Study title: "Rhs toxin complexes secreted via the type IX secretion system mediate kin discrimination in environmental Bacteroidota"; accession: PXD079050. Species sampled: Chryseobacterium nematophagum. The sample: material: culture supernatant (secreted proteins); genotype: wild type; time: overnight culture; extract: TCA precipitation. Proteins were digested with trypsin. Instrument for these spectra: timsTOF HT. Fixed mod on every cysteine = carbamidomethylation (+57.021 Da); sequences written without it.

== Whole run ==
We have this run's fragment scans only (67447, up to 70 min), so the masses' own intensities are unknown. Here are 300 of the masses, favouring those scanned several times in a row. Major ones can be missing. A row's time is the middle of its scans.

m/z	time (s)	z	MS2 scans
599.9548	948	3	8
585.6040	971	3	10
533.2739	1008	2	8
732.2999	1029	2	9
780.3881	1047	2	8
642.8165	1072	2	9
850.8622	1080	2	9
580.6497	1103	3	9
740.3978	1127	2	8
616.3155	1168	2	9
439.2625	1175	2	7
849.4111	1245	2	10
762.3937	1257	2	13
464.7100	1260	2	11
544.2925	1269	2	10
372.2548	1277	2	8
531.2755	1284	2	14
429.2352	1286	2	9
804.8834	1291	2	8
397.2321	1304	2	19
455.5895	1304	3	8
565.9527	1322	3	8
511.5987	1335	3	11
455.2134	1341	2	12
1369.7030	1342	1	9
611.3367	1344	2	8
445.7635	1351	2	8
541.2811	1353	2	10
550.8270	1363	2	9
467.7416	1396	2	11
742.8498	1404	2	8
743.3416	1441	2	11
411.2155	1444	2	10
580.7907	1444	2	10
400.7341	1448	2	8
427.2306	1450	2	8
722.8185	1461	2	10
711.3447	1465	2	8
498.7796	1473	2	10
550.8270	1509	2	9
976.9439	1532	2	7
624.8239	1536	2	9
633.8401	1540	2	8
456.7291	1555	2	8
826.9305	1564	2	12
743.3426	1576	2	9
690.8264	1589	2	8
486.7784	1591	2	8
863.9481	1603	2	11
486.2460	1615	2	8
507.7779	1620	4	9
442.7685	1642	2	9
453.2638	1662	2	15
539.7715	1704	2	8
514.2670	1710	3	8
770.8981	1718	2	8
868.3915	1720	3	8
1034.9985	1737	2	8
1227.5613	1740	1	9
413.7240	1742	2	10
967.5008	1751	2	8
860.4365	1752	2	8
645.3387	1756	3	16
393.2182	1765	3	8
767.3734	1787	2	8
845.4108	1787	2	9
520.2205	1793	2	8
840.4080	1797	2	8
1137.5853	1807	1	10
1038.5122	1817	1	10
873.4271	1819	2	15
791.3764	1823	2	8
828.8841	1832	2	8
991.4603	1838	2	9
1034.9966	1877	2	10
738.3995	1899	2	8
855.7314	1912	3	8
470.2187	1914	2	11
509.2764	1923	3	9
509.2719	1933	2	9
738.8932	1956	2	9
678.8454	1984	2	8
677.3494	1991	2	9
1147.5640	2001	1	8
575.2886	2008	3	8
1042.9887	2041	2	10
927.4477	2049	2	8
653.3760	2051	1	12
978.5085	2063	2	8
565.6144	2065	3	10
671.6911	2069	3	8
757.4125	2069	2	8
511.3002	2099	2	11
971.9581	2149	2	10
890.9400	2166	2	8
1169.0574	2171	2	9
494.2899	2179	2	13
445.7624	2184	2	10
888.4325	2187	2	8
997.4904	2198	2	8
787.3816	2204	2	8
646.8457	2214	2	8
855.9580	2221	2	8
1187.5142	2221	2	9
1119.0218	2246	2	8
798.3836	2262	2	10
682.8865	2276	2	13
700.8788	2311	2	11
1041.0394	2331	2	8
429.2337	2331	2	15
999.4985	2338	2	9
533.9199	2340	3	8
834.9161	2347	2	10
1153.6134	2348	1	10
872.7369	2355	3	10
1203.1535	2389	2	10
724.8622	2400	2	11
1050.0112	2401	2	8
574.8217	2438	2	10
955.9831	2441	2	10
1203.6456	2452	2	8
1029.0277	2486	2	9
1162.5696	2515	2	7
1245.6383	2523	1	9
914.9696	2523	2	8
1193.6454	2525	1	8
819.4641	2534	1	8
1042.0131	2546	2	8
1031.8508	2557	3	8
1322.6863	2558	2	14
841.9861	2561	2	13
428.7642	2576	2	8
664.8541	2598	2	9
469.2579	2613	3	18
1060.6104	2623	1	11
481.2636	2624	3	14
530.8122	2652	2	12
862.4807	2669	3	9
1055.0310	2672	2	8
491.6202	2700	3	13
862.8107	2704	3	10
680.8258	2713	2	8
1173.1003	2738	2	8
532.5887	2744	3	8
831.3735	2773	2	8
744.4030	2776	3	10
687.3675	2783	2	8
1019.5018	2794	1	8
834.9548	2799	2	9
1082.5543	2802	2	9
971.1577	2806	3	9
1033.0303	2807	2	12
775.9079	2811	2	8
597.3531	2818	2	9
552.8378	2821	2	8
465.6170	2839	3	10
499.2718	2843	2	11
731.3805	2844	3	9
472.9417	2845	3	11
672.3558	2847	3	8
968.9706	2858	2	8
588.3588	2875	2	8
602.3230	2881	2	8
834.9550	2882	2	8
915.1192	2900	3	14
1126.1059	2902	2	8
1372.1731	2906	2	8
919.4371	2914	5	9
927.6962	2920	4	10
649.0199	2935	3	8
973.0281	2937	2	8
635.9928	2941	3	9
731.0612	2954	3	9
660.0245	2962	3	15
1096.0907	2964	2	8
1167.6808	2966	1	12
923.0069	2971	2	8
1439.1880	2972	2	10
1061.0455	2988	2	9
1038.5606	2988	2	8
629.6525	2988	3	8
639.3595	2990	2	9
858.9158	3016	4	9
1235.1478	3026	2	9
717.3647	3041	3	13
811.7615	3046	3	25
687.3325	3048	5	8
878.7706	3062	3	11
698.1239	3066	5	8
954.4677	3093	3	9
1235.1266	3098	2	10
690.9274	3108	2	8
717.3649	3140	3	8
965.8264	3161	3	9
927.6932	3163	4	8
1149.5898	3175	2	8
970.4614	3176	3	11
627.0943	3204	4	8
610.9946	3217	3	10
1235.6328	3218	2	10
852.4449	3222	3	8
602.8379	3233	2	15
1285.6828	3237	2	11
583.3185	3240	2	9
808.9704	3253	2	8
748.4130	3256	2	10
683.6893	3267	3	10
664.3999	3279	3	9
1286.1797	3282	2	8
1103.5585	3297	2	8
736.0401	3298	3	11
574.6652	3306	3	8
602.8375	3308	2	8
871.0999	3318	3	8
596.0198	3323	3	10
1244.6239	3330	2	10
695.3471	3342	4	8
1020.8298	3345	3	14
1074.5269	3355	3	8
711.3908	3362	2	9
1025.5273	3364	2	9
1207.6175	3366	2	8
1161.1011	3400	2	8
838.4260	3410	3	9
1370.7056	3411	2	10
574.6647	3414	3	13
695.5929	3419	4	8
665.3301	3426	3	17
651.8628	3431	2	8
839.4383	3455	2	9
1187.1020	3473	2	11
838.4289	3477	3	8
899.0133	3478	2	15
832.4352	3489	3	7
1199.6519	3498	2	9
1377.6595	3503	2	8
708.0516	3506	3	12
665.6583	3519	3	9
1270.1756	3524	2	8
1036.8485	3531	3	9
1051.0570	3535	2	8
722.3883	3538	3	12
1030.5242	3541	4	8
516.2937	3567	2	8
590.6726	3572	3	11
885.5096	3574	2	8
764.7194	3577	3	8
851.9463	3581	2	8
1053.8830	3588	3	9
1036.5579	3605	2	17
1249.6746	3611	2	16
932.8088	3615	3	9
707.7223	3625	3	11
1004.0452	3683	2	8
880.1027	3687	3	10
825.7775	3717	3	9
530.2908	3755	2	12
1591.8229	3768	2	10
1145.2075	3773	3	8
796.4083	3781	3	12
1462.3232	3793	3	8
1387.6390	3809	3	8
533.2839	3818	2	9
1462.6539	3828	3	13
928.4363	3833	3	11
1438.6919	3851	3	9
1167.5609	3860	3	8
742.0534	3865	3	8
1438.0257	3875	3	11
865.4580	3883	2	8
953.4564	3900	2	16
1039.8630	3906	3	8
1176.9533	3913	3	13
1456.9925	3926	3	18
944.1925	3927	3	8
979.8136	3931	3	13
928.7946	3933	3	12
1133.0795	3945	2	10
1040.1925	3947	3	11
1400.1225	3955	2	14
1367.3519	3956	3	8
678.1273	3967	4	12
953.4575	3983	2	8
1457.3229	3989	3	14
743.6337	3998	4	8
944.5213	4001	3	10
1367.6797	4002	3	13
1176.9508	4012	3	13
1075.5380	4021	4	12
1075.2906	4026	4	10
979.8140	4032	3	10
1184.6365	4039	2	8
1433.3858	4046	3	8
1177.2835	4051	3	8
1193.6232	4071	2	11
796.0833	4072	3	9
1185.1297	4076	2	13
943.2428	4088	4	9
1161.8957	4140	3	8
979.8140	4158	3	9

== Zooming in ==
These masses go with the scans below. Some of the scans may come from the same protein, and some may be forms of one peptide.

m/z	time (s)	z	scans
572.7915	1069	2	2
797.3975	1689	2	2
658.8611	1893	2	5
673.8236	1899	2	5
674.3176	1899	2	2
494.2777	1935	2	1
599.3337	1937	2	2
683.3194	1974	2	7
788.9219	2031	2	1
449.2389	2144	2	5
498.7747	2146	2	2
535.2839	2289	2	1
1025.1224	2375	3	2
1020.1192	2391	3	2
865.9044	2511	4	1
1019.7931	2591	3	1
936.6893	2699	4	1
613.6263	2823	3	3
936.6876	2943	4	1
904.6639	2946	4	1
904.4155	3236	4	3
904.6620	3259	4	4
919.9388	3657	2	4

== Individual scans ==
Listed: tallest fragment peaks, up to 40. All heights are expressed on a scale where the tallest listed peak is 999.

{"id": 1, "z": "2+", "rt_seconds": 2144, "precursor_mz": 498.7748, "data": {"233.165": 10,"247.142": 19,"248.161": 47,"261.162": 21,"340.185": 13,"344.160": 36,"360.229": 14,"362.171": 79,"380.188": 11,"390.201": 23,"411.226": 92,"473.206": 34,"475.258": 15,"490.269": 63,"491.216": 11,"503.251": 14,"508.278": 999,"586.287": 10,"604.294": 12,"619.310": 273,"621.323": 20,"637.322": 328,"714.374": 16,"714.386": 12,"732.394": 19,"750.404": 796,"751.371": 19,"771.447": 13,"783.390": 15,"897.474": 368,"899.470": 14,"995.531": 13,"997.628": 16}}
Annotated peaks: 248.161 [y2 +TK], 411.226 [y3 +Y], 508.278 [y4 +P], 637.322 [y5 +E], 750.404 [y6 +I], 897.474 [y7 +F], 247.142 [b2 +VF], 360.229 [b3 +I], 490.269 [y4-H2O], 619.310 [y5-H2O], 732.394 [y6-H2O], 233.165 [int. FI-CO], 261.162 [int. FI], 340.185 [int. IEP], 344.160 [int. PYT-H2O], 362.171 [int. PYT], 390.201 [int. FIE], 491.216 [int. EPYT], 503.251 [int. IEPY]
Assignment: VFIEPYTK (0.99)

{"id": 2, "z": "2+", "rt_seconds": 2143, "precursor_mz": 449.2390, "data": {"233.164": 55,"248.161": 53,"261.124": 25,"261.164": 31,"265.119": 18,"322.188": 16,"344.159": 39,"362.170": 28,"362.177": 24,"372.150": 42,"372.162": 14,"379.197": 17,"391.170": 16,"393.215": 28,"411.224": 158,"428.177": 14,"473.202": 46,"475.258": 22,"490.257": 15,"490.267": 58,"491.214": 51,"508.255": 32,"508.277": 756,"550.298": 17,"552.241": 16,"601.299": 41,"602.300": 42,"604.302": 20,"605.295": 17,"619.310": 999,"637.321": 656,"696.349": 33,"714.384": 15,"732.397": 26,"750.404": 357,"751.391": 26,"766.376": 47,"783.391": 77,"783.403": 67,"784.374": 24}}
Compared with scan 1, this peptide measures about 99.07 Da lighter. Shared peaks include that scan's y2, y3, y4, y5 and y6. Shifted by that mass: that scan's b3 to 261.164 (b2 here).
Annotated peaks: 248.161 [y2 +TK], 411.224 [y3 +Y], 508.277 [y4 +P], 637.321 [y5 +E], 750.404 [y6 +I], 261.164 [b2 +FI], 393.215 [y3-H2O], 490.267 [y4-H2O], 619.310 [y5-H2O], 732.397 [y6-H2O], 233.164 [a2], 261.124 [int. PY], 265.119 [int. YT], 344.159 [int. PYT-H2O], 362.170 [int. PYT], 491.214 [int. EPYT]
Assignment: FIEPYTK (0.99)

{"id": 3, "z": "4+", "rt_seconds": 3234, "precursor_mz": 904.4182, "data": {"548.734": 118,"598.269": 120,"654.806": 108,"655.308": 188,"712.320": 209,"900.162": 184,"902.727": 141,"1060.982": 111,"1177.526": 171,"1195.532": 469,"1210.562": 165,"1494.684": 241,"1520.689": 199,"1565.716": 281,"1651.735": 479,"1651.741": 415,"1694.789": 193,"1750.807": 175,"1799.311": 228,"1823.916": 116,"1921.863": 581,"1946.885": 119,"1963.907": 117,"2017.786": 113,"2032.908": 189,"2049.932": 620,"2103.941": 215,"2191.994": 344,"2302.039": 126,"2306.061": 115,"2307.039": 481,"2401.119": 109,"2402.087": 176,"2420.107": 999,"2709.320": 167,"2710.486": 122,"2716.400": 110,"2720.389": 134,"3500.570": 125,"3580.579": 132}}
Annotated peaks: 1520.689 [y14], 1651.735 [y15 +M], 1750.807 [y16 +V], 1921.863 [y18 +NG], 2049.932 [y19 +Q], 1060.982 [y20++ +A], 2191.994 [y21 +A], 2307.039 [y22 +D], 2420.107 [y23 +I], 1210.562 [y23++], 548.734 [b9++], 1195.532 [b10 +V], 598.269 [b10++], 654.806 [b11++ +I], 712.320 [b12++ +D], 1494.684 [b13 +A], 1565.716 [b14 +A], 1963.907 [b18], 2032.908 [y19-NH3], 2103.941 [y20-NH3], 2402.087 [y23-H2O], 1177.526 [b10-H2O], 1946.885 [b18-NH3], 900.162 [precursor-NH3++++]
Assignment: DDLSKFECTVIDAAQNGVMDSSSRPNADDSTLR (0.90)

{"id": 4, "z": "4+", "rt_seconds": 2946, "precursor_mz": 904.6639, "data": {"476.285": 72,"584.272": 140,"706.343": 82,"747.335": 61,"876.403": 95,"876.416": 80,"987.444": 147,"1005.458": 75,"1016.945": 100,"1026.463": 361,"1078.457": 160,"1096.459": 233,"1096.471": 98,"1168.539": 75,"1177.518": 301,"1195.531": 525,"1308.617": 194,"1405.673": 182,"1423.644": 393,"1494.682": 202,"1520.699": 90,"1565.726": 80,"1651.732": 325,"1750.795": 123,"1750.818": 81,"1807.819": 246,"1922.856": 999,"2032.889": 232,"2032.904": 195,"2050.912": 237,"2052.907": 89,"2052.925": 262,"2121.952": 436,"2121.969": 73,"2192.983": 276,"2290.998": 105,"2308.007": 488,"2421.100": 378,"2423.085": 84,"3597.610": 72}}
Relative to scan 3, this peptide measures about 0.98 Da heavier. Shared peaks include that scan's b10, b13, b14, y14, y15 and y16. Shifted by that mass: that scan's y18 to 1922.856, y19 to 2050.912, y21 to 2192.983, y22 to 2308.007, y23 to 2421.100.
Annotated peaks: 476.285 [y4], 1405.673 [y13], 1520.699 [y14 +D], 1651.732 [y15 +M], 1750.795 [y16 +V], 584.272 [y16+++], 1807.819 [y17 +G], 1922.856 [y18 +N(deam)], 2050.912 [y19 +Q], 2121.952 [y20 +A], 2192.983 [y21 +A], 2308.007 [y22 +D], 2421.100 [y23 +I], 706.343 [b6], 1096.459 [b9 +ECT], 1195.531 [b10 +V], 1308.617 [b11 +I], 1423.644 [b12 +D], 1494.682 [b13 +A], 1565.726 [b14 +A], 2032.904 [y19-H2O], 1016.945 [y19-H2O++], 2290.998 [y22-NH3], 1078.457 [b9-H2O], 1177.518 [b10-H2O]
Assignment: DDLSKFECTVIDAAQN(deam)GVMDSSSRPNADDSTLR (0.65); alternatively DDLSKFECTVIDAAQ(deam)NGVMDSSSRPNADDSTLR (0.05)
Same sequence; the site is what is uncertain.

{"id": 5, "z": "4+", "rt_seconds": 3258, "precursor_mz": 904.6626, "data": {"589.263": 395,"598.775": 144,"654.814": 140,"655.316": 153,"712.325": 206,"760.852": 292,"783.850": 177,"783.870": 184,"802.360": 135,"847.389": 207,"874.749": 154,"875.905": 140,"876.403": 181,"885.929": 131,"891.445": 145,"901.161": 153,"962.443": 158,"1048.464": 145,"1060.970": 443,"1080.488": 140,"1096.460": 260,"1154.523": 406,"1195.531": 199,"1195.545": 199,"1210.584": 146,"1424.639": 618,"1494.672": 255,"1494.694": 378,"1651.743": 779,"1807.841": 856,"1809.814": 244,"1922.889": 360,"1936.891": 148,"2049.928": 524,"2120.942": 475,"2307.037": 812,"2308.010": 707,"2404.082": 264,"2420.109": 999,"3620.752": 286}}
Compared with scan 3, this peptide measures about 0.98 Da heavier. Shared peaks include that scan's b10, b11++, b12++, b13 and y15. Shifted by that mass: that scan's y22 to 2308.010.
Annotated peaks: 760.852 [y14++], 1651.743 [y15 +M], 875.905 [y16++ +V], 1807.841 [y17 +G], 1922.889 [y18 +N(deam)], 2308.010 [y22], 1154.523 [y22++], 1096.460 [b9], 1195.531 [b10 +V], 654.814 [b11++ +I], 712.325 [b12++ +D], 1494.672 [b13 +A], 847.389 [b15++ +AQ], 1048.464 [b19++], 2404.082 [y23-NH3], 589.263 [b10-H2O++], 655.316 [b11++ iso1], 876.403 [y16++ iso1]
Assignment: DDLSKFECTVIDAAQN(deam)GVMDSSSRPNADDSTLR (0.70); alternatively DDLSKFECTVIDAAQNGVMDSSSRPNADDSTLR at M+1 (0.05)
A deamidated peptide is hard to tell from a heavier isotope of the unmodified one.

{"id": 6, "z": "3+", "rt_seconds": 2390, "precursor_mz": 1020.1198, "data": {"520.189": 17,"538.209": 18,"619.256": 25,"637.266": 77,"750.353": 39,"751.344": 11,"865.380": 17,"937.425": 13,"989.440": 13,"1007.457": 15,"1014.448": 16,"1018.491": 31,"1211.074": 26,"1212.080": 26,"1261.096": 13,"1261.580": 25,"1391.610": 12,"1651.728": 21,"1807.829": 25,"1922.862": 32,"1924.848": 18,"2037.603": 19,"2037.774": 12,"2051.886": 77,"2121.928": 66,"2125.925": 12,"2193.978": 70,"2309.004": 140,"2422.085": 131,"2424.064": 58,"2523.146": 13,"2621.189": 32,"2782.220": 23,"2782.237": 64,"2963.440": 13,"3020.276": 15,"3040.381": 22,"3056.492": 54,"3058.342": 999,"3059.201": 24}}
Annotated peaks: 1651.728 [y15], 1807.829 [y17 +GV], 1922.862 [y18 +N(deam)], 2051.886 [y19 +Q(deam)], 2193.978 [y21 +AA], 2309.004 [y22 +D], 2422.085 [y23 +I], 1261.096 [y24++ +V], 2782.220 [y26 +CT], 1391.610 [y26++], 637.266 [b5], 750.353 [b6 +I], 865.380 [b7 +D], 1007.457 [b9 +AA], 520.189 [b4-H2O], 619.256 [b5-H2O], 989.440 [b9-H2O], 1014.448 [precursor-NH3+++], 3058.342 [precursor]
Assignment: FECTVIDAAQ(deam)N(deam)GVMDSSSRPNADDSTLR (0.85)

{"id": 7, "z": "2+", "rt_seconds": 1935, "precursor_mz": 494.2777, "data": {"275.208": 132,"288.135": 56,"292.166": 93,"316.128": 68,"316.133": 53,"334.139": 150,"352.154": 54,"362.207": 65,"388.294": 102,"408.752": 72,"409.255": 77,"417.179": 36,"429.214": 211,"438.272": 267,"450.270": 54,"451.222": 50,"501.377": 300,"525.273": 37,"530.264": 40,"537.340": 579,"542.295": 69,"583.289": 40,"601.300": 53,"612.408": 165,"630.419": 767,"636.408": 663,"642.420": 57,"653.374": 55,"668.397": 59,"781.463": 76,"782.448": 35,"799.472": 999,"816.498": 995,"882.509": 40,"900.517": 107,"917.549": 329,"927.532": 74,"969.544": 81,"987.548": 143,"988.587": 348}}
Annotated peaks: 275.208 [y2 +KK], 438.272 [y3 +Y], 537.340 [y4 +V], 636.408 [y5 +V], 799.472 [y6 +Y], 900.517 [y7 +T], 352.154 [b3 +STY], 451.222 [b4 +V], 782.448 [y6-NH3], 882.509 [y7-H2O], 334.139 [b3-H2O], 987.548 [precursor], 292.166 [int. YK], 362.207 [int. YVV], 525.273 [int. YVVY]
Assignment: STYVVYKK (0.99)

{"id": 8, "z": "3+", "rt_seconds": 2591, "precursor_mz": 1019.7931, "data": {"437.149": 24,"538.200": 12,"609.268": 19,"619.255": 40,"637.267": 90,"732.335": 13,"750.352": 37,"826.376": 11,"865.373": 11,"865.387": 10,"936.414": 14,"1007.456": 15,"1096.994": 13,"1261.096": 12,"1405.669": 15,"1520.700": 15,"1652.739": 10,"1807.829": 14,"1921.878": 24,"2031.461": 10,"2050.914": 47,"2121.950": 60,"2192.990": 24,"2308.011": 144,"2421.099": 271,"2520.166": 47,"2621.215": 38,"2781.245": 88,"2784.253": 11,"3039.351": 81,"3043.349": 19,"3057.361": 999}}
Annotated peaks: 1405.669 [y13], 1520.700 [y14 +D], 826.376 [y15++ +M], 1807.829 [y17 +GV], 2050.914 [y19 +QN(deam)], 2121.950 [y20 +A], 2192.990 [y21 +A], 1096.994 [y21++], 2308.011 [y22 +D], 2421.099 [y23 +I], 2520.166 [y24 +V], 2621.215 [y25 +T], 2781.245 [y26 +C], 437.149 [b3 +FEC], 538.200 [b4 +T], 637.267 [b5 +V], 750.352 [b6 +I], 865.373 [b7 +D], 936.414 [b8 +A], 1007.456 [b9 +A], 619.255 [b5-H2O], 732.335 [b6-H2O], 609.268 [a5], 3057.361 [precursor]
Assignment: FECTVIDAAQN(deam)GVMDSSSRPNADDSTLR (0.45); alternatively FECTVIDAAQ(deam)NGVMDSSSRPNADDSTLR (0.45)
Same sequence; the site is what is uncertain.

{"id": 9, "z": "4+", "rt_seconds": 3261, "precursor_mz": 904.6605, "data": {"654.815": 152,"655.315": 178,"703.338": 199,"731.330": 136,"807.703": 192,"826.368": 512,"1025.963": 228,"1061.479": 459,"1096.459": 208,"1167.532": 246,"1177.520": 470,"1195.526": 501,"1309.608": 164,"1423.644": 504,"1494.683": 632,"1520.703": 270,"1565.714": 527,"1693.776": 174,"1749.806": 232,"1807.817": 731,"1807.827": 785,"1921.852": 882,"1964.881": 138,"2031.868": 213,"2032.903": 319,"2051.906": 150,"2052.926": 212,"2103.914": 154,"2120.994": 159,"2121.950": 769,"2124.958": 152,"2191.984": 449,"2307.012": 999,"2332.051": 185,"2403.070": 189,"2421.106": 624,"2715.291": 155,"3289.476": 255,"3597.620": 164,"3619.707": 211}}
Compared with scan 3, the neutral mass is about 0.97 Da heavier. Shared peaks include that scan's b10, b11++, b13, b14 and y14. Shifted by that mass, divided by the ion's charge: that scan's b18 to 1964.881, y20++ to 1061.479, y23 to 2421.106.
Annotated peaks: 703.338 [y13++], 1520.703 [y14 +D], 826.368 [y15++ +M], 1807.827 [y17 +GV], 1025.963 [y19++ +QN(deam)], 2121.950 [y20 +A], 1061.479 [y20++], 2421.106 [y23 +IDA], 807.703 [y23+++], 1167.532 [y32+++], 1096.459 [b9], 1195.526 [b10 +V], 654.815 [b11++ +I], 1423.644 [b12 +D], 1494.683 [b13 +A], 1565.714 [b14 +A], 1693.776 [b15 +Q], 1964.881 [b18 +N(deam)GV], 2032.903 [y19-H2O], 2103.914 [y20-H2O], 2403.070 [y23-H2O], 1177.520 [b10-H2O], 655.315 [b11++ iso1]
Assignment: DDLSKFECTVIDAAQN(deam)GVMDSSSRPNADDSTLR (0.80); alternatively DDLSKFECTVIDAAQ(deam)NGVMDSSSRPNADDSTLR (0.05)
Same sequence; the site is what is uncertain.

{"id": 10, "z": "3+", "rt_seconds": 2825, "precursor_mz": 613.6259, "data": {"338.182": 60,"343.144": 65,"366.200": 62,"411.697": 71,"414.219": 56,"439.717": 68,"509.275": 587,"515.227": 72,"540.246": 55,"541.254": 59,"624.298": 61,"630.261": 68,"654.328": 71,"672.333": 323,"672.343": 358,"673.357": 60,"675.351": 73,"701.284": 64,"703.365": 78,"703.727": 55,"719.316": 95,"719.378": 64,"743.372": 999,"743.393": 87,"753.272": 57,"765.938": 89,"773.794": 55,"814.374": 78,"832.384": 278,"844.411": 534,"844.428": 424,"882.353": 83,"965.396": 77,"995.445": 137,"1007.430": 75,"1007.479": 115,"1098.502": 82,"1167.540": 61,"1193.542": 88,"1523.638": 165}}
Annotated peaks: 509.275 [y5], 672.333 [y6 +Y], 743.372 [y7 +A], 844.411 [y8 +T], 1007.479 [y9 +Y], 1193.542 [y11 +GE], 832.384 [b8], 995.445 [b9 +Y], 1167.540 [b11 +TA], 654.328 [y6-H2O], 1523.638 [y14-H2O], 814.374 [b8-H2O]
Assignment: LALSCTGEYTAYFGGTK (0.90)

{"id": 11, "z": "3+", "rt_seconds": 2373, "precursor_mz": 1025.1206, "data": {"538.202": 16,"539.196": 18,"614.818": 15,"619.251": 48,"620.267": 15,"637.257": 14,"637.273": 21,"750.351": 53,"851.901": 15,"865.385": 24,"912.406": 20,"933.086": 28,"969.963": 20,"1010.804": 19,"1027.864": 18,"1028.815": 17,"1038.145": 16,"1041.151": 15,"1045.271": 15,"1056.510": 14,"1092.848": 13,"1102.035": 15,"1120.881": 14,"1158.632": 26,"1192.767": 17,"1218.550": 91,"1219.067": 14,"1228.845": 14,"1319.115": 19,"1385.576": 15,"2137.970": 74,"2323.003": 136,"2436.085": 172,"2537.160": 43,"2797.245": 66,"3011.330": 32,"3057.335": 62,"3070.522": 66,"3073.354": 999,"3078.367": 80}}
Relative to scan 6, this peptide measures about 15.00 Da heavier. Shared peaks include scan 6's b5, b6 and b7. Moved by the same mass: scan 6's y26 to 2797.245.
Annotated peaks: 912.406 [y17++], 2137.970 [y20 +AQN(deam)], 1219.067 [y23++ +IDA], 1319.115 [y25++ +TV], 2797.245 [y26 +C], 933.086 [y26+++], 538.202 [b4], 637.273 [b5 +V], 750.351 [b6 +I], 865.385 [b7 +D], 619.251 [b5-H2O]
Assignment: FECTVIDAAQN(deam)GVM(ox)DSSSRPNADDSTLR (0.65); alternatively FECTVIDAAQ(deam)NGVM(ox)DSSSRPNADDSTLR (0.15)
Same sequence; the site is what is uncertain.

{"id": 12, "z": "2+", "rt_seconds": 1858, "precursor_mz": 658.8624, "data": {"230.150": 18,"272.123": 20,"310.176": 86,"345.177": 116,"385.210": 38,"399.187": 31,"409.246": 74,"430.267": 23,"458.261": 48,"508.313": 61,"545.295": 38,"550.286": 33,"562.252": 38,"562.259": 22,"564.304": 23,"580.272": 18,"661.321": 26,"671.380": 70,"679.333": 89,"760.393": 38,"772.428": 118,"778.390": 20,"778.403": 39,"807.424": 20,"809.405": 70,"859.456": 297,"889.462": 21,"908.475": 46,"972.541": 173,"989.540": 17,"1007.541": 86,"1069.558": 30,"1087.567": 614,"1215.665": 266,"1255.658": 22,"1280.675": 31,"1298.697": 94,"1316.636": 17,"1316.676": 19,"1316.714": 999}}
Annotated peaks: 310.176 [y2 +YK], 409.246 [y3 +V], 508.313 [y4 +V], 671.380 [y5 +Y], 772.428 [y6 +T], 859.456 [y7 +S], 972.541 [y8 +L], 1087.567 [y9 +D], 1215.665 [y10 +K], 230.150 [b2 +TK], 345.177 [b3 +D], 458.261 [b4 +L], 545.295 [b5 +S], 809.405 [b7 +TY], 908.475 [b8 +V], 1007.541 [b9 +V], 1069.558 [y9-H2O], 989.540 [b9-H2O], 430.267 [a4], 1316.714 [precursor]
Assignment: TKDLSTYVVYK (0.99)

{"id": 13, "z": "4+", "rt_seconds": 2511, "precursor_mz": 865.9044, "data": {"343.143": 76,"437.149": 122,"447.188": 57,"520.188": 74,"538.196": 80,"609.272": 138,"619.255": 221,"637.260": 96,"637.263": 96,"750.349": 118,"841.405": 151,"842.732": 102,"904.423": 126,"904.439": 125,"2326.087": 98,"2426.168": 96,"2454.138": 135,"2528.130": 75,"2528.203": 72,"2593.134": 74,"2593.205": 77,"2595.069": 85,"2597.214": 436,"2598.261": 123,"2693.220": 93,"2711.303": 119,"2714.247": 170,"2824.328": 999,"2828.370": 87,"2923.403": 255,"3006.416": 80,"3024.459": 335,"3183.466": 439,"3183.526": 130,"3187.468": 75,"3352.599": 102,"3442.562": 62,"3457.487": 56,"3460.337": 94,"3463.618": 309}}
Relative to scan 6, this peptide measures about 402.25 Da heavier. Shared peaks include that scan's b5 and b6. Moved by the same mass: scan 6's y19 to 2454.138 (y22 here), y23 to 2824.328 (y26 here).
Annotated peaks: 2326.087 [y21], 2454.138 [y22 +Q], 904.423 [y25+++ +DAA], 2824.328 [y26 +I], 2923.403 [y27 +V], 3024.459 [y28 +T], 437.149 [b3 +FEC], 538.196 [b4 +T], 637.263 [b5 +V], 750.349 [b6 +I], 2693.220 [y25-H2O], 3006.416 [y28-H2O], 520.188 [b4-H2O], 619.255 [b5-H2O], 609.272 [a5]
Assignment: FECTVIDAAQNGVMDSSSRPNADDSTLRTFR (0.60)

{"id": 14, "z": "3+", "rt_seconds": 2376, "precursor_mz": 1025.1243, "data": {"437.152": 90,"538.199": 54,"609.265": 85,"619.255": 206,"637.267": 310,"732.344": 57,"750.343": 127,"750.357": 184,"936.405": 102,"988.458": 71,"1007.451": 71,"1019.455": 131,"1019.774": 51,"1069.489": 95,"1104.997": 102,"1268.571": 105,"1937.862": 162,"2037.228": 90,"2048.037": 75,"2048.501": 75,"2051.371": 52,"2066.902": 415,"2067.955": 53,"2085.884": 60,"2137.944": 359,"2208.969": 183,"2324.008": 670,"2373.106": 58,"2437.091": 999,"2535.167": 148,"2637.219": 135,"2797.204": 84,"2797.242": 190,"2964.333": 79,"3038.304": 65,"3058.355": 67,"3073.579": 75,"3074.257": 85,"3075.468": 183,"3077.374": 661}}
Annotated peaks: 988.458 [y9], 1937.862 [y18], 2066.902 [y19 +Q(deam)], 2137.944 [y20 +A], 1069.489 [y20++], 2208.969 [y21 +A], 1104.997 [y21++], 2324.008 [y22 +D], 2437.091 [y23 +I], 1268.571 [y24++ +V], 2637.219 [y25 +T], 2797.242 [y26 +C], 437.152 [b3 +FEC], 538.199 [b4 +T], 637.267 [b5 +V], 750.343 [b6 +I], 936.405 [b8 +DA], 1007.451 [b9 +A], 2085.884 [b19], 2373.106 [y23-CH4SO], 619.255 [b5-H2O], 732.344 [b6-H2O], 1019.455 [precursor-NH3+++]
Assignment: FECTVIDAAQ(deam)NGVM(ox)DSSSRPNADDSTLR (0.45); alternatively FECTVIDAAQN(deam)GVM(ox)DSSSRPNADDSTLR (0.35)
Same sequence; the site is what is uncertain.

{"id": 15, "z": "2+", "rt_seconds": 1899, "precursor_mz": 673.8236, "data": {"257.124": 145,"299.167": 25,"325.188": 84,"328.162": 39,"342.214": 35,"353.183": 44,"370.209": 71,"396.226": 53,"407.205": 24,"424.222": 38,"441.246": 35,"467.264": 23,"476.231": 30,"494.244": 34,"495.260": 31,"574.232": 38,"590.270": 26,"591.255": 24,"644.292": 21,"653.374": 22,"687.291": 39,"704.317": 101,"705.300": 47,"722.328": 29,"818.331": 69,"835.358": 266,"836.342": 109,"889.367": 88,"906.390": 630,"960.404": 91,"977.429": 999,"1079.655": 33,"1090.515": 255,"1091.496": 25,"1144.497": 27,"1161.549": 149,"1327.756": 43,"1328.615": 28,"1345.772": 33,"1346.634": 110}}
Annotated peaks: -
Assignment: no confident match

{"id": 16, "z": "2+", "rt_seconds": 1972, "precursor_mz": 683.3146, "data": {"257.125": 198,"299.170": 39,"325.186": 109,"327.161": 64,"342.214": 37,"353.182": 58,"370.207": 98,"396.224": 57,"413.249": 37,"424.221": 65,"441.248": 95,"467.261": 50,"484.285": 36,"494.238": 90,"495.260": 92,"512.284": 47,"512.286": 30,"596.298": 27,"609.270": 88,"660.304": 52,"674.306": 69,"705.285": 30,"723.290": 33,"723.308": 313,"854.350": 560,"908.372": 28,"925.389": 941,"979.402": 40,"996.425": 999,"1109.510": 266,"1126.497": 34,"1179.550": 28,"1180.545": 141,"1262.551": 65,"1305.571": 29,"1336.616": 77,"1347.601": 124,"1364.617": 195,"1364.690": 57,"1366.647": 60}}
Annotated peaks: 494.238 [y4], 609.270 [y5 +N(deam)], 723.308 [y6 +N], 854.350 [y7 +M], 925.389 [y8 +A], 996.425 [y9 +A], 1109.510 [y10 +L], 1180.545 [y11 +A], 257.125 [b3 +ANA], 370.207 [b4 +L], 441.248 [b5 +A], 512.284 [b6 +A], 979.402 [y9-NH3], 353.182 [b4-NH3], 424.221 [b5-NH3], 495.260 [b6-NH3], 342.214 [a4], 413.249 [a5], 484.285 [a6], 674.306 [precursor-H2O++], 299.170 [int. NAL]
Assignment: ANALAAMNN(deam)SMTR (0.95)

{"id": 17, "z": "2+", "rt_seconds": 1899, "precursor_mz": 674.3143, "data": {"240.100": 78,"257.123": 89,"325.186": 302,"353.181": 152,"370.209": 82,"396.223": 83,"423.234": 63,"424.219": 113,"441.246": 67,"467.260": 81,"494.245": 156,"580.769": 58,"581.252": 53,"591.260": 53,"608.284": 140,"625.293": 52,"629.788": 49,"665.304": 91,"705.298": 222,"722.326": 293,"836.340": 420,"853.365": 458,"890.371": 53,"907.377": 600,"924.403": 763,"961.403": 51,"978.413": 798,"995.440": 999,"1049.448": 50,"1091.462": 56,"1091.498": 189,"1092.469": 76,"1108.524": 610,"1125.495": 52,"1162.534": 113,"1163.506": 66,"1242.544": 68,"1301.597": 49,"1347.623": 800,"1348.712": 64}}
Annotated peaks: 608.284 [y5], 722.326 [y6 +N], 853.365 [y7 +M], 924.403 [y8 +A], 995.440 [y9 +A], 1108.524 [y10 +L], 240.100 [b3 +AN(-nh3)A], 353.181 [b4 +L], 424.219 [b5 +A], 591.260 [y5-NH3], 705.298 [y6-NH3], 836.340 [y7-NH3], 907.377 [y8-NH3], 978.413 [y9-NH3], 1091.498 [y10-NH3], 1162.534 [y11-NH3], 629.788 [y12-H2O++], 325.186 [a4], 396.223 [a5], 665.304 [precursor-H2O++], 1347.623 [precursor]
Assignment: AN(-nh3)ALAAMNNSMTR (0.40); alternatively ANALAAMN(-nh3)NSMTR (0.10)
Same sequence; the site is what is uncertain.

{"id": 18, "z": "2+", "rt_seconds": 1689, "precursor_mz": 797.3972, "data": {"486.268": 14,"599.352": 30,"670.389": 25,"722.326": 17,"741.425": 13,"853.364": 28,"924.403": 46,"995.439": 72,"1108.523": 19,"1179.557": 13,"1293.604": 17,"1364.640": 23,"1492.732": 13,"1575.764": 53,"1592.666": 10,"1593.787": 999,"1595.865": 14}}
Annotated peaks: 722.326 [y6], 853.364 [y7 +M], 924.403 [y8 +A], 995.439 [y9 +A], 1108.523 [y10 +L], 1179.557 [y11 +A], 1293.604 [y12 +N], 1364.640 [y13 +A], 1492.732 [y14 +K], 486.268 [b5], 599.352 [b6 +L], 670.389 [b7 +A], 741.425 [b8 +A], 1593.787 [precursor]
Assignment: TKANALAAMNNSMTR (0.99)

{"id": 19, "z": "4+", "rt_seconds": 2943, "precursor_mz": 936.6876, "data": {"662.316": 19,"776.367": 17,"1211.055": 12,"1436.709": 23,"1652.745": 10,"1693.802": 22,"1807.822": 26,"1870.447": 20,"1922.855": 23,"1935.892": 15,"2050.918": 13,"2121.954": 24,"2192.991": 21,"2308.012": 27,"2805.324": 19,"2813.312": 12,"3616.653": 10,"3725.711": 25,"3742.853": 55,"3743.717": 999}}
Annotated peaks: 1807.822 [y17], 1922.855 [y18 +N(deam)], 2050.918 [y19 +Q], 2121.954 [y20 +A], 2192.991 [y21 +A], 2308.012 [y22 +D], 1211.055 [y23++ +I], 662.316 [b11++], 1436.709 [b12 +I], 776.367 [b13++ +D], 1693.802 [b15 +AA], 3743.717 [precursor]
Assignment: KDDLSKFECTVIDAAQN(deam)GVMDSSSRPNADDSTLR (0.50)

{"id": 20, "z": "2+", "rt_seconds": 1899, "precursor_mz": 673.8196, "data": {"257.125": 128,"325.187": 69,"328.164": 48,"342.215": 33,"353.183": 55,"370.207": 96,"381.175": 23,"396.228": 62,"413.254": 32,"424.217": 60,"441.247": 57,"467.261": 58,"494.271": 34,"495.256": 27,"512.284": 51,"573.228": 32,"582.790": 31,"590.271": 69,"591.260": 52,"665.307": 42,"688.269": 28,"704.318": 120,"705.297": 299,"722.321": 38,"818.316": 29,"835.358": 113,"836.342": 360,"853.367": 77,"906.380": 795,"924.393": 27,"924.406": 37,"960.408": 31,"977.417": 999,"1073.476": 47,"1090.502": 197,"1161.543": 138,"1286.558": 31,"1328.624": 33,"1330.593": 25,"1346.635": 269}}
Against scan 16, this peptide measures about 18.99 Da lighter. The peaks in common include that scan's b3, b4, b5 and b6. Shifted by that mass: that scan's y5 to 590.271, y6 to 704.318, y7 to 835.358, y8 to 906.380, y9 to 977.417.
Annotated peaks: 590.271 [y5], 704.318 [y6 +N], 835.358 [y7 +M], 906.380 [y8 +A], 977.417 [y9 +A], 1090.502 [y10 +L], 1161.543 [y11 +A], 257.125 [b3 +ANA], 370.207 [b4 +L], 441.247 [b5 +A], 512.284 [b6 +A], 818.316 [y7-NH3], 960.408 [y9-NH3], 1073.476 [y10-NH3], 353.183 [b4-NH3], 424.217 [b5-NH3], 494.271 [b6-H2O], 495.256 [b6-NH3], 342.215 [a4], 665.307 [precursor-NH3++], 1346.635 [precursor]
Assignment: ANALAAMNNSMT(-h2o)R (0.55); alternatively ANALAAMNNS(-h2o)MTR (0.30)
Same sequence; the site is what is uncertain.

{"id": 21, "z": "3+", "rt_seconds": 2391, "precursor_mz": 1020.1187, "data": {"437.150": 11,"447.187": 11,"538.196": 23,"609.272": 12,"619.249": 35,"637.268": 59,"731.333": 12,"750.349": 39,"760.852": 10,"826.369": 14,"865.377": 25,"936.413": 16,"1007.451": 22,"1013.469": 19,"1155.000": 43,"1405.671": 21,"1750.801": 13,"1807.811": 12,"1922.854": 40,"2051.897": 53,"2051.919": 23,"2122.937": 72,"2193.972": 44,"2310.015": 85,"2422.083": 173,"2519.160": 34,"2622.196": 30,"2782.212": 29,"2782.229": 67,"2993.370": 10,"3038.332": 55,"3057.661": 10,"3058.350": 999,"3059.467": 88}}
Same precursor as scan 6 and at about the same time. The peaks in common include that scan's b6, b7, b9, y18, y19, y21, y23 and y26.
Annotated peaks: 1405.671 [y13], 760.852 [y14++ +D], 826.369 [y15++ +M], 1750.801 [y16 +V], 1922.854 [y18 +N(deam)G], 2051.897 [y19 +Q(deam)], 2122.937 [y20 +A], 2193.972 [y21 +A], 1155.000 [y22++ +D], 2422.083 [y23 +I], 2622.196 [y25 +TV], 2782.229 [y26 +C], 437.150 [b3 +FEC], 538.196 [b4 +T], 637.268 [b5 +V], 750.349 [b6 +I], 865.377 [b7 +D], 936.413 [b8 +A], 1007.451 [b9 +A], 609.272 [a5], 3058.350 [precursor]
Assignment: FECTVIDAAQ(deam)N(deam)GVMDSSSRPNADDSTLR (0.99)

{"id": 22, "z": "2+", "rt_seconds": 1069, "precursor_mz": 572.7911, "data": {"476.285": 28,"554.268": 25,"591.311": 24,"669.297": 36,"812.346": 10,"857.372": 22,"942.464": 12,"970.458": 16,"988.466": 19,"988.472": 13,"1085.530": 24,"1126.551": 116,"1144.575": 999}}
Annotated peaks: 476.285 [y4], 591.311 [y5 +D], 988.466 [y9], 554.268 [b5], 669.297 [b6 +D], 857.372 [b8 +ST], 970.458 [b9 +L], 942.464 [a9], 1144.575 [precursor]
Assignment: RPNADDSTLR (0.90)

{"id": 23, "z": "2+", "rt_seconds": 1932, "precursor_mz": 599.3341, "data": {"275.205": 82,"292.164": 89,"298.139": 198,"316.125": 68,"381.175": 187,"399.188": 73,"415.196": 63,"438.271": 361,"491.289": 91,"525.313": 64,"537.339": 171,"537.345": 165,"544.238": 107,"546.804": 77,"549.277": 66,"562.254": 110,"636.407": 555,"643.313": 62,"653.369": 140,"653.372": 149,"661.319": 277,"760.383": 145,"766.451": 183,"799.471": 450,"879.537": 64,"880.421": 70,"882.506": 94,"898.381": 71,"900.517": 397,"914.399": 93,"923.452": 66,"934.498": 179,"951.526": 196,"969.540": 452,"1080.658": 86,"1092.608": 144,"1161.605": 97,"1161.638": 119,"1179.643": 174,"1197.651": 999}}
Against scan 7, this peptide measures about 210.11 Da heavier. Recurring here: scan 7's y2, y3, y4, y5, y6 and y7. Moved by the same mass: scan 7's b3 to 562.254 (b5 here), b4 to 661.319 (b6 here).
Annotated peaks: 275.205 [y2 +KK], 438.271 [y3 +Y], 537.339 [y4 +V], 636.407 [y5 +V], 799.471 [y6 +Y], 900.517 [y7 +T], 969.540 [y8 +S(-h2o)], 298.139 [b3 +DLS(-h2o)], 399.188 [b4 +T], 562.254 [b5 +Y], 661.319 [b6 +V], 760.383 [b7 +V], 923.452 [b8 +Y], 882.506 [y7-H2O], 951.526 [y8-H2O], 381.175 [b4-H2O], 544.238 [b5-H2O], 643.313 [b6-H2O], 1197.651 [precursor], 292.164 [int. YK]
Assignment: DLS(-h2o)TYVVYKK (0.80); alternatively DLST(-h2o)YVVYKK (0.05)
Same sequence; the site is what is uncertain.

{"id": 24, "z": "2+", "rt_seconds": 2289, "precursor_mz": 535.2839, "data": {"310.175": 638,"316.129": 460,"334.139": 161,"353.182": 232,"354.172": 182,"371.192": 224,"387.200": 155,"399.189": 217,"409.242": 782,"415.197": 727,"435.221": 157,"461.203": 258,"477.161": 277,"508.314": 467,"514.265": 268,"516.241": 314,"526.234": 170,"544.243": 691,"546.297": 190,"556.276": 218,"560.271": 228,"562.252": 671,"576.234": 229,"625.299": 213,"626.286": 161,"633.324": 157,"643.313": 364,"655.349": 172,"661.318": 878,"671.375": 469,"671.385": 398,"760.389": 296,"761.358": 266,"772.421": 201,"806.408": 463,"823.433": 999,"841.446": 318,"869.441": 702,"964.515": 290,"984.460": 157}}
Relative to scan 12, the neutral mass is about 247.16 Da lighter. Shared peaks include scan 12's y2, y3, y4, y5 and y6. Moved by the same mass: that scan's b7 to 562.252 (b5 here), b8 to 661.318 (b6 here), b9 to 760.389 (b7 here).
Annotated peaks: 310.175 [y2 +YK], 409.242 [y3 +V], 508.314 [y4 +V], 671.375 [y5 +Y], 772.421 [y6 +T], 841.446 [y7 +S(-h2o)], 399.189 [b4], 562.252 [b5 +Y], 661.318 [b6 +V], 760.389 [b7 +V], 823.433 [y7-H2O], 544.243 [b5-H2O], 643.313 [b6-H2O], 371.192 [a4], 633.324 [a6], 316.129 [int. S(-h2o)TY-H2O], 334.139 [int. S(-h2o)TY]
Assignment: DLS(-h2o)TYVVYK (0.80)

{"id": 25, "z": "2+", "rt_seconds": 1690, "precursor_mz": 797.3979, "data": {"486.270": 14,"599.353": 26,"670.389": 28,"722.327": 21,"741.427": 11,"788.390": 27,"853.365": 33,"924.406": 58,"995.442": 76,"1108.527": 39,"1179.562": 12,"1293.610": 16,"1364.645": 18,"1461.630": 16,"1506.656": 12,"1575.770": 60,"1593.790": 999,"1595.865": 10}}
Same precursor as scan 18 and at about the same time. Recurring here: that scan's y6, y7, y8, y9, y10, y11, y12 and y13.
Annotated peaks: 722.327 [y6], 853.365 [y7 +M], 924.406 [y8 +A], 995.442 [y9 +A], 1108.527 [y10 +L], 1179.562 [y11 +A], 1293.610 [y12 +N], 1364.645 [y13 +A], 486.270 [b5], 599.353 [b6 +L], 670.389 [b7 +A], 741.427 [b8 +A], 788.390 [precursor-H2O++], 1593.790 [precursor]
Assignment: TKANALAAMNNSMTR (0.99)

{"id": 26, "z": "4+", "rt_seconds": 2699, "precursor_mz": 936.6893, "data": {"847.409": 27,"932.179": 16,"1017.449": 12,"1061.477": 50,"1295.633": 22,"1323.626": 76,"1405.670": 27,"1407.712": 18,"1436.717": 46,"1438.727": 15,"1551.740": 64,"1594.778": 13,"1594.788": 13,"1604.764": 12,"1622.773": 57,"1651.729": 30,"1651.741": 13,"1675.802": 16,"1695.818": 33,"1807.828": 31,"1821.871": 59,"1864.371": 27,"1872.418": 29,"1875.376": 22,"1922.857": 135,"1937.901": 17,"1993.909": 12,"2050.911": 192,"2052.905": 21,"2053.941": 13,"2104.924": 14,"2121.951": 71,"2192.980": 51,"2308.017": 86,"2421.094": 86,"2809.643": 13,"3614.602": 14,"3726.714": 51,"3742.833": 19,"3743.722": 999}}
Against scan 6, the neutral mass is about 685.39 Da heavier. The peaks in common include scan 6's y15, y17 and y18.
Annotated peaks: 1405.670 [y13], 1651.729 [y15 +MD], 1807.828 [y17 +GV], 1922.857 [y18 +N(deam)], 2050.911 [y19 +Q], 2121.951 [y20 +A], 1061.477 [y20++], 2192.980 [y21 +A], 2308.017 [y22 +D], 2421.094 [y23 +I], 1323.626 [b11], 1436.717 [b12 +I], 1551.740 [b13 +D], 1622.773 [b14 +A], 847.409 [b15++ +A], 1821.871 [b16 +Q], 1993.909 [b18 +N(deam)G], 1017.449 [y19-NH3++], 2104.924 [y20-NH3], 1604.764 [b14-H2O], 1675.802 [b15-H2O], 1295.633 [a11], 1594.778 [a14], 932.179 [precursor-H2O++++], 3743.722 [precursor]
Assignment: KDDLSKFECTVIDAAQN(deam)GVMDSSSRPNADDSTLR (0.85)

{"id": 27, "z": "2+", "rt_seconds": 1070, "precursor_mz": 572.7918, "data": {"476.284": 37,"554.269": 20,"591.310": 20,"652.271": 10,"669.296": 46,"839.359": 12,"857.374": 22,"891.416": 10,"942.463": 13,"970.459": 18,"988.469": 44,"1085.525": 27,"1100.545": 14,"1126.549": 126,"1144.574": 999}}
Same precursor as scan 22 and at about the same time. Recurring here: scan 22's b5, b6, b8, b9, y4, y5 and y9.
Annotated peaks: 476.284 [y4], 591.310 [y5 +D], 891.416 [y8 +NAD], 988.469 [y9 +P], 554.269 [b5], 669.296 [b6 +D], 857.374 [b8 +ST], 970.459 [b9 +L], 652.271 [b6-NH3], 839.359 [b8-H2O], 942.463 [a9], 1144.574 [precursor]
Assignment: RPNADDSTLR (0.99)

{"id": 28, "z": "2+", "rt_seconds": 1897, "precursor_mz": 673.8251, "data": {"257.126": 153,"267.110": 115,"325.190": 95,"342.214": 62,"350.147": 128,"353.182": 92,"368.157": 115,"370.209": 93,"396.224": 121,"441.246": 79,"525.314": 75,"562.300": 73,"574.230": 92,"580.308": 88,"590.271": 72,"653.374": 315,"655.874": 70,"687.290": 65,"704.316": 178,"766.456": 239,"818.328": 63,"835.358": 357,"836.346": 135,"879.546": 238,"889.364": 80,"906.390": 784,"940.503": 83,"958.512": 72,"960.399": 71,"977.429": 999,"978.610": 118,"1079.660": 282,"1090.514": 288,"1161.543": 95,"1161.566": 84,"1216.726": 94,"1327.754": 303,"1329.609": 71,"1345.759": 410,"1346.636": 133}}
Relative to scan 16, the neutral mass is about 18.98 Da lighter. The peaks in common include scan 16's b3, b4 and b5. Shifted by that mass: that scan's y6 to 704.316, y7 to 835.358, y8 to 906.390, y9 to 977.429, y10 to 1090.514.
Annotated peaks: 590.271 [y5], 704.316 [y6 +N], 835.358 [y7 +M], 906.390 [y8 +A], 977.429 [y9 +A], 1090.514 [y10 +L], 1161.543 [y11 +A], 257.126 [b3 +ANA], 370.209 [b4 +L], 441.246 [b5 +A], 687.290 [y6-NH3], 818.328 [y7-NH3], 889.364 [y8-NH3], 960.399 [y9-NH3], 353.182 [b4-NH3], 342.214 [a4], 1346.636 [precursor]
Assignment: ANALAAMNNSMT(-h2o)R (0.55); alternatively ANALAAMNNS(-h2o)MTR (0.30)
Same sequence; the site is what is uncertain.

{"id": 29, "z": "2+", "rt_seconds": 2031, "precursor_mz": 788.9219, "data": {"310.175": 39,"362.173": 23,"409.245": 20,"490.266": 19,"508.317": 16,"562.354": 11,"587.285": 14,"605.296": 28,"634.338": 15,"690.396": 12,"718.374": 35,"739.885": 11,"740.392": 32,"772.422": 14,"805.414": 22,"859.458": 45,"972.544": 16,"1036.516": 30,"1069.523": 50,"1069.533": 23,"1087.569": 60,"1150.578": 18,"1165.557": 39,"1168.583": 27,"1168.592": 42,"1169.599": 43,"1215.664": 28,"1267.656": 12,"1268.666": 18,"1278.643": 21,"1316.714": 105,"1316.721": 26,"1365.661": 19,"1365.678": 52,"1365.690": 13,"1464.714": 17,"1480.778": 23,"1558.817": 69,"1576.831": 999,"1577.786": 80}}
Against scan 12, this peptide measures about 260.12 Da heavier. Recurring here: that scan's y2, y3, y4, y6, y7, y8, y9 and y10. Moved by the same mass: that scan's b2 to 490.266 (b4 here), b3 to 605.296 (b5 here), b4 to 718.374 (b6 here), b5 to 805.414 (b7 here), b7 to 1069.523 (b9 here).
Annotated peaks: 310.175 [y2 +YK], 409.245 [y3 +V], 508.317 [y4 +V], 772.422 [y6 +TY], 859.458 [y7 +S], 972.544 [y8 +L], 1087.569 [y9 +D], 1215.664 [y10 +K], 1316.714 [y11 +T], 740.392 [y12++ +Y], 362.173 [b3 +PYT], 490.266 [b4 +K], 605.296 [b5 +D], 718.374 [b6 +L], 805.414 [b7 +S], 1069.523 [b9 +TY], 1168.592 [b10 +V], 1267.656 [b11 +V], 634.338 [b11++], 587.285 [b5-H2O], 1150.578 [b10-H2O], 1576.831 [precursor], 1169.599 [b10 iso1], 1268.666 [b11 iso1]
Assignment: PYTKDLSTYVVYK (0.99)

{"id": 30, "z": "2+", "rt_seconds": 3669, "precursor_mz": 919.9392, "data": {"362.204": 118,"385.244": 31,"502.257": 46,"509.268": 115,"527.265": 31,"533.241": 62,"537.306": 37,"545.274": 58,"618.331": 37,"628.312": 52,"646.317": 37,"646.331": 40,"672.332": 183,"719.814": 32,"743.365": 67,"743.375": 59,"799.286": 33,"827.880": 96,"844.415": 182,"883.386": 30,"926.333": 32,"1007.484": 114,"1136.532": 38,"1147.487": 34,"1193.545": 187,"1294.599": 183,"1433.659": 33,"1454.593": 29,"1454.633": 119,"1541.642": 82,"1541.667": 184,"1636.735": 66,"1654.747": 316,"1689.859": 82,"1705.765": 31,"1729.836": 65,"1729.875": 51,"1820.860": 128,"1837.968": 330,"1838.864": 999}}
Same neutral mass as scan 10, at another charge, but 14 min later. The peaks in common include that scan's y5, y6, y7, y8, y9 and y11.
Annotated peaks: 362.204 [y4], 509.268 [y5 +F], 672.332 [y6 +Y], 743.375 [y7 +A], 844.415 [y8 +T], 1007.484 [y9 +Y], 1136.532 [y10 +E], 1193.545 [y11 +G], 1294.599 [y12 +T], 1454.633 [y13 +C], 1541.667 [y14 +S], 1654.747 [y15 +L], 827.880 [y15++], 385.244 [b4], 545.274 [b5 +C], 646.317 [b6 +T], 1636.735 [y15-H2O], 527.265 [b5-H2O], 628.312 [b6-H2O], 618.331 [a6], 1838.864 [precursor]
Assignment: LALSCTGEYTAYFGGTK (0.99)

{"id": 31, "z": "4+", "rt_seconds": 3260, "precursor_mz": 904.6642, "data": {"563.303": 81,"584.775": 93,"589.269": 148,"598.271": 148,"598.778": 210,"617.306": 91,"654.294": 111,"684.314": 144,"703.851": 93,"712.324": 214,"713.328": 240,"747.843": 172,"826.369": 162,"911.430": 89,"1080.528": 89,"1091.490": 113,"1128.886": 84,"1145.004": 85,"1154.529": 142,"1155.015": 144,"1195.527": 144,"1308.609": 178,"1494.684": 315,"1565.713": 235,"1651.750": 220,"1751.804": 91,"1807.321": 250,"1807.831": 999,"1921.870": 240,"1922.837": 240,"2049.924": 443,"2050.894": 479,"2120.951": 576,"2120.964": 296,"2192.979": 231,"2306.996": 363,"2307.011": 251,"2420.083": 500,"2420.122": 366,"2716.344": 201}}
Annotated peaks: 1651.750 [y15], 826.369 [y15++], 1807.831 [y17 +GV], 1922.837 [y18 +N(deam)], 2050.894 [y19 +Q], 684.314 [y19+++], 2192.979 [y21 +AA], 1154.529 [y22++ +D], 1091.490 [y30+++], 1195.527 [b10], 598.271 [b10++], 1308.609 [b11 +I], 712.324 [b12++ +D], 1494.684 [b13 +A], 747.843 [b13++], 1565.713 [b14 +A], 589.269 [b10-H2O++], 598.778 [b10++ iso1]
Assignment: DDLSKFECTVIDAAQN(deam)GVMDSSSRPNADDSTLR (0.45); alternatively DDLSKFECTVIDAAQNGVMDSSSRPNADDSTLR at M+1 (0.35); alternatively DDLSKFECTVIDAAQ(deam)NGVMDSSSRPNADDSTLR (0.10)

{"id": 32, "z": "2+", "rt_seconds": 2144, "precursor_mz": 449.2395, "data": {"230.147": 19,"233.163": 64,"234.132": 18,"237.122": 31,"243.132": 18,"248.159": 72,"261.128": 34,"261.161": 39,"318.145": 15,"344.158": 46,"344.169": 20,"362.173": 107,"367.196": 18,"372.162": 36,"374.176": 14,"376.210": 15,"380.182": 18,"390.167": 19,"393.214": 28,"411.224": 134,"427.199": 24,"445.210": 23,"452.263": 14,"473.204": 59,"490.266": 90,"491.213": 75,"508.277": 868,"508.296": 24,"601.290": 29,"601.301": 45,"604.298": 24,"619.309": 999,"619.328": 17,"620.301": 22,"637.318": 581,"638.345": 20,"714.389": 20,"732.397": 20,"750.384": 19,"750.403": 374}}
Same precursor as scan 2 and at about the same time. Recurring here: scan 2's b2, y2, y3, y4, y5 and y6.
Annotated peaks: 248.159 [y2 +TK], 411.224 [y3 +Y], 508.277 [y4 +P], 637.318 [y5 +E], 750.403 [y6 +I], 261.161 [b2 +FI], 230.147 [y2-H2O], 393.214 [y3-H2O], 490.266 [y4-H2O], 619.309 [y5-H2O], 732.397 [y6-H2O], 233.163 [a2], 243.132 [int. IE], 344.158 [int. PYT-H2O], 362.173 [int. PYT], 390.167 [int. EPY], 491.213 [int. EPYT]
Assignment: FIEPYTK (0.99)

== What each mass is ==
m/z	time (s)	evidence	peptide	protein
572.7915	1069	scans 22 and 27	RPNADDSTLR	T9SS C-terminal target domain-containing protein (A0A3M7LD22)
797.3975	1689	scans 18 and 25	TKANALAAMNNSMTR	T9SS C-terminal target domain-containing protein (A0A3M7LD22)
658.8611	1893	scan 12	TKDLSTYVVYK	T9SS C-terminal target domain-containing protein (A0A3M7LD22)
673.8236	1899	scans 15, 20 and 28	ANALAAMNNSMT(-h2o)R (site uncertain)	T9SS C-terminal target domain-containing protein (A0A3M7LD22)
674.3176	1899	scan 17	AN(-nh3)ALAAMNNSMTR (only a guess)	T9SS C-terminal target domain-containing protein (A0A3M7LD22), if the peptide is right
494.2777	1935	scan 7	STYVVYKK	T9SS C-terminal target domain-containing protein (A0A3M7LD22)
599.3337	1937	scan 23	DLS(-h2o)TYVVYKK (site uncertain)	T9SS C-terminal target domain-containing protein (A0A3M7LD22)
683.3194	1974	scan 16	ANALAAMNN(deam)SMTR	T9SS C-terminal target domain-containing protein (A0A3M7LD22)
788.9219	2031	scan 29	PYTKDLSTYVVYK	T9SS C-terminal target domain-containing protein (A0A3M7LD22)
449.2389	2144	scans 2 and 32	FIEPYTK	T9SS C-terminal target domain-containing protein (A0A3M7LD22)
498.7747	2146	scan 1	VFIEPYTK	T9SS C-terminal target domain-containing protein (A0A3M7LD22)
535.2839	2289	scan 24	DLS(-h2o)TYVVYK (uncertain)	T9SS C-terminal target domain-containing protein (A0A3M7LD22), if the peptide is right
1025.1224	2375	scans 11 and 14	FECTVIDAAQN(deam)GVM(ox)DSSSRPNADDSTLR (uncertain)	T9SS C-terminal target domain-containing protein (A0A3M7LD22), if the peptide is right
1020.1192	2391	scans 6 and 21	FECTVIDAAQ(deam)N(deam)GVMDSSSRPNADDSTLR	T9SS C-terminal target domain-containing protein (A0A3M7LD22)
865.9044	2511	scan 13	FECTVIDAAQNGVMDSSSRPNADDSTLRTFR (uncertain)	T9SS C-terminal target domain-containing protein (A0A3M7LD22), if the peptide is right
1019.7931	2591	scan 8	FECTVIDAAQN(deam)GVMDSSSRPNADDSTLR (site uncertain)	T9SS C-terminal target domain-containing protein (A0A3M7LD22)
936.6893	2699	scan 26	KDDLSKFECTVIDAAQN(deam)GVMDSSSRPNADDSTLR	T9SS C-terminal target domain-containing protein (A0A3M7LD22)
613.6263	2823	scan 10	LALSCTGEYTAYFGGTK	T9SS C-terminal target domain-containing protein (A0A3M7LD22)
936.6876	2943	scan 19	KDDLSKFECTVIDAAQN(deam)GVMDSSSRPNADDSTLR (only a guess)	T9SS C-terminal target domain-containing protein (A0A3M7LD22), if the peptide is right
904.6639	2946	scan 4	DDLSKFECTVIDAAQN(deam)GVMDSSSRPNADDSTLR (uncertain)	T9SS C-terminal target domain-containing protein (A0A3M7LD22), if the peptide is right
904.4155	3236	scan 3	DDLSKFECTVIDAAQNGVMDSSSRPNADDSTLR	T9SS C-terminal target domain-containing protein (A0A3M7LD22)
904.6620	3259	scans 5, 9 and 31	DDLSKFECTVIDAAQN(deam)GVMDSSSRPNADDSTLR (site uncertain)	T9SS C-terminal target domain-containing protein (A0A3M7LD22)
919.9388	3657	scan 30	LALSCTGEYTAYFGGTK	T9SS C-terminal target domain-containing protein (A0A3M7LD22)

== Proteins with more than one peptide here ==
- Scans 1, 2, 3, 6, 7, 8, 9, 10, 12, 16, 18, 20, 21, 22, 23, 25, 26, 27, 28, 29, 30, 31 and 32: 13 peptides of T9SS C-terminal target domain-containing protein (D1632_11050, A0A3M7LD22). These scans cover residues 144-161, 165-198 and 202-231 of its 975 residues. Scans 4, 5, 11, 13, 14, 17, 19 and 24 may belong here too.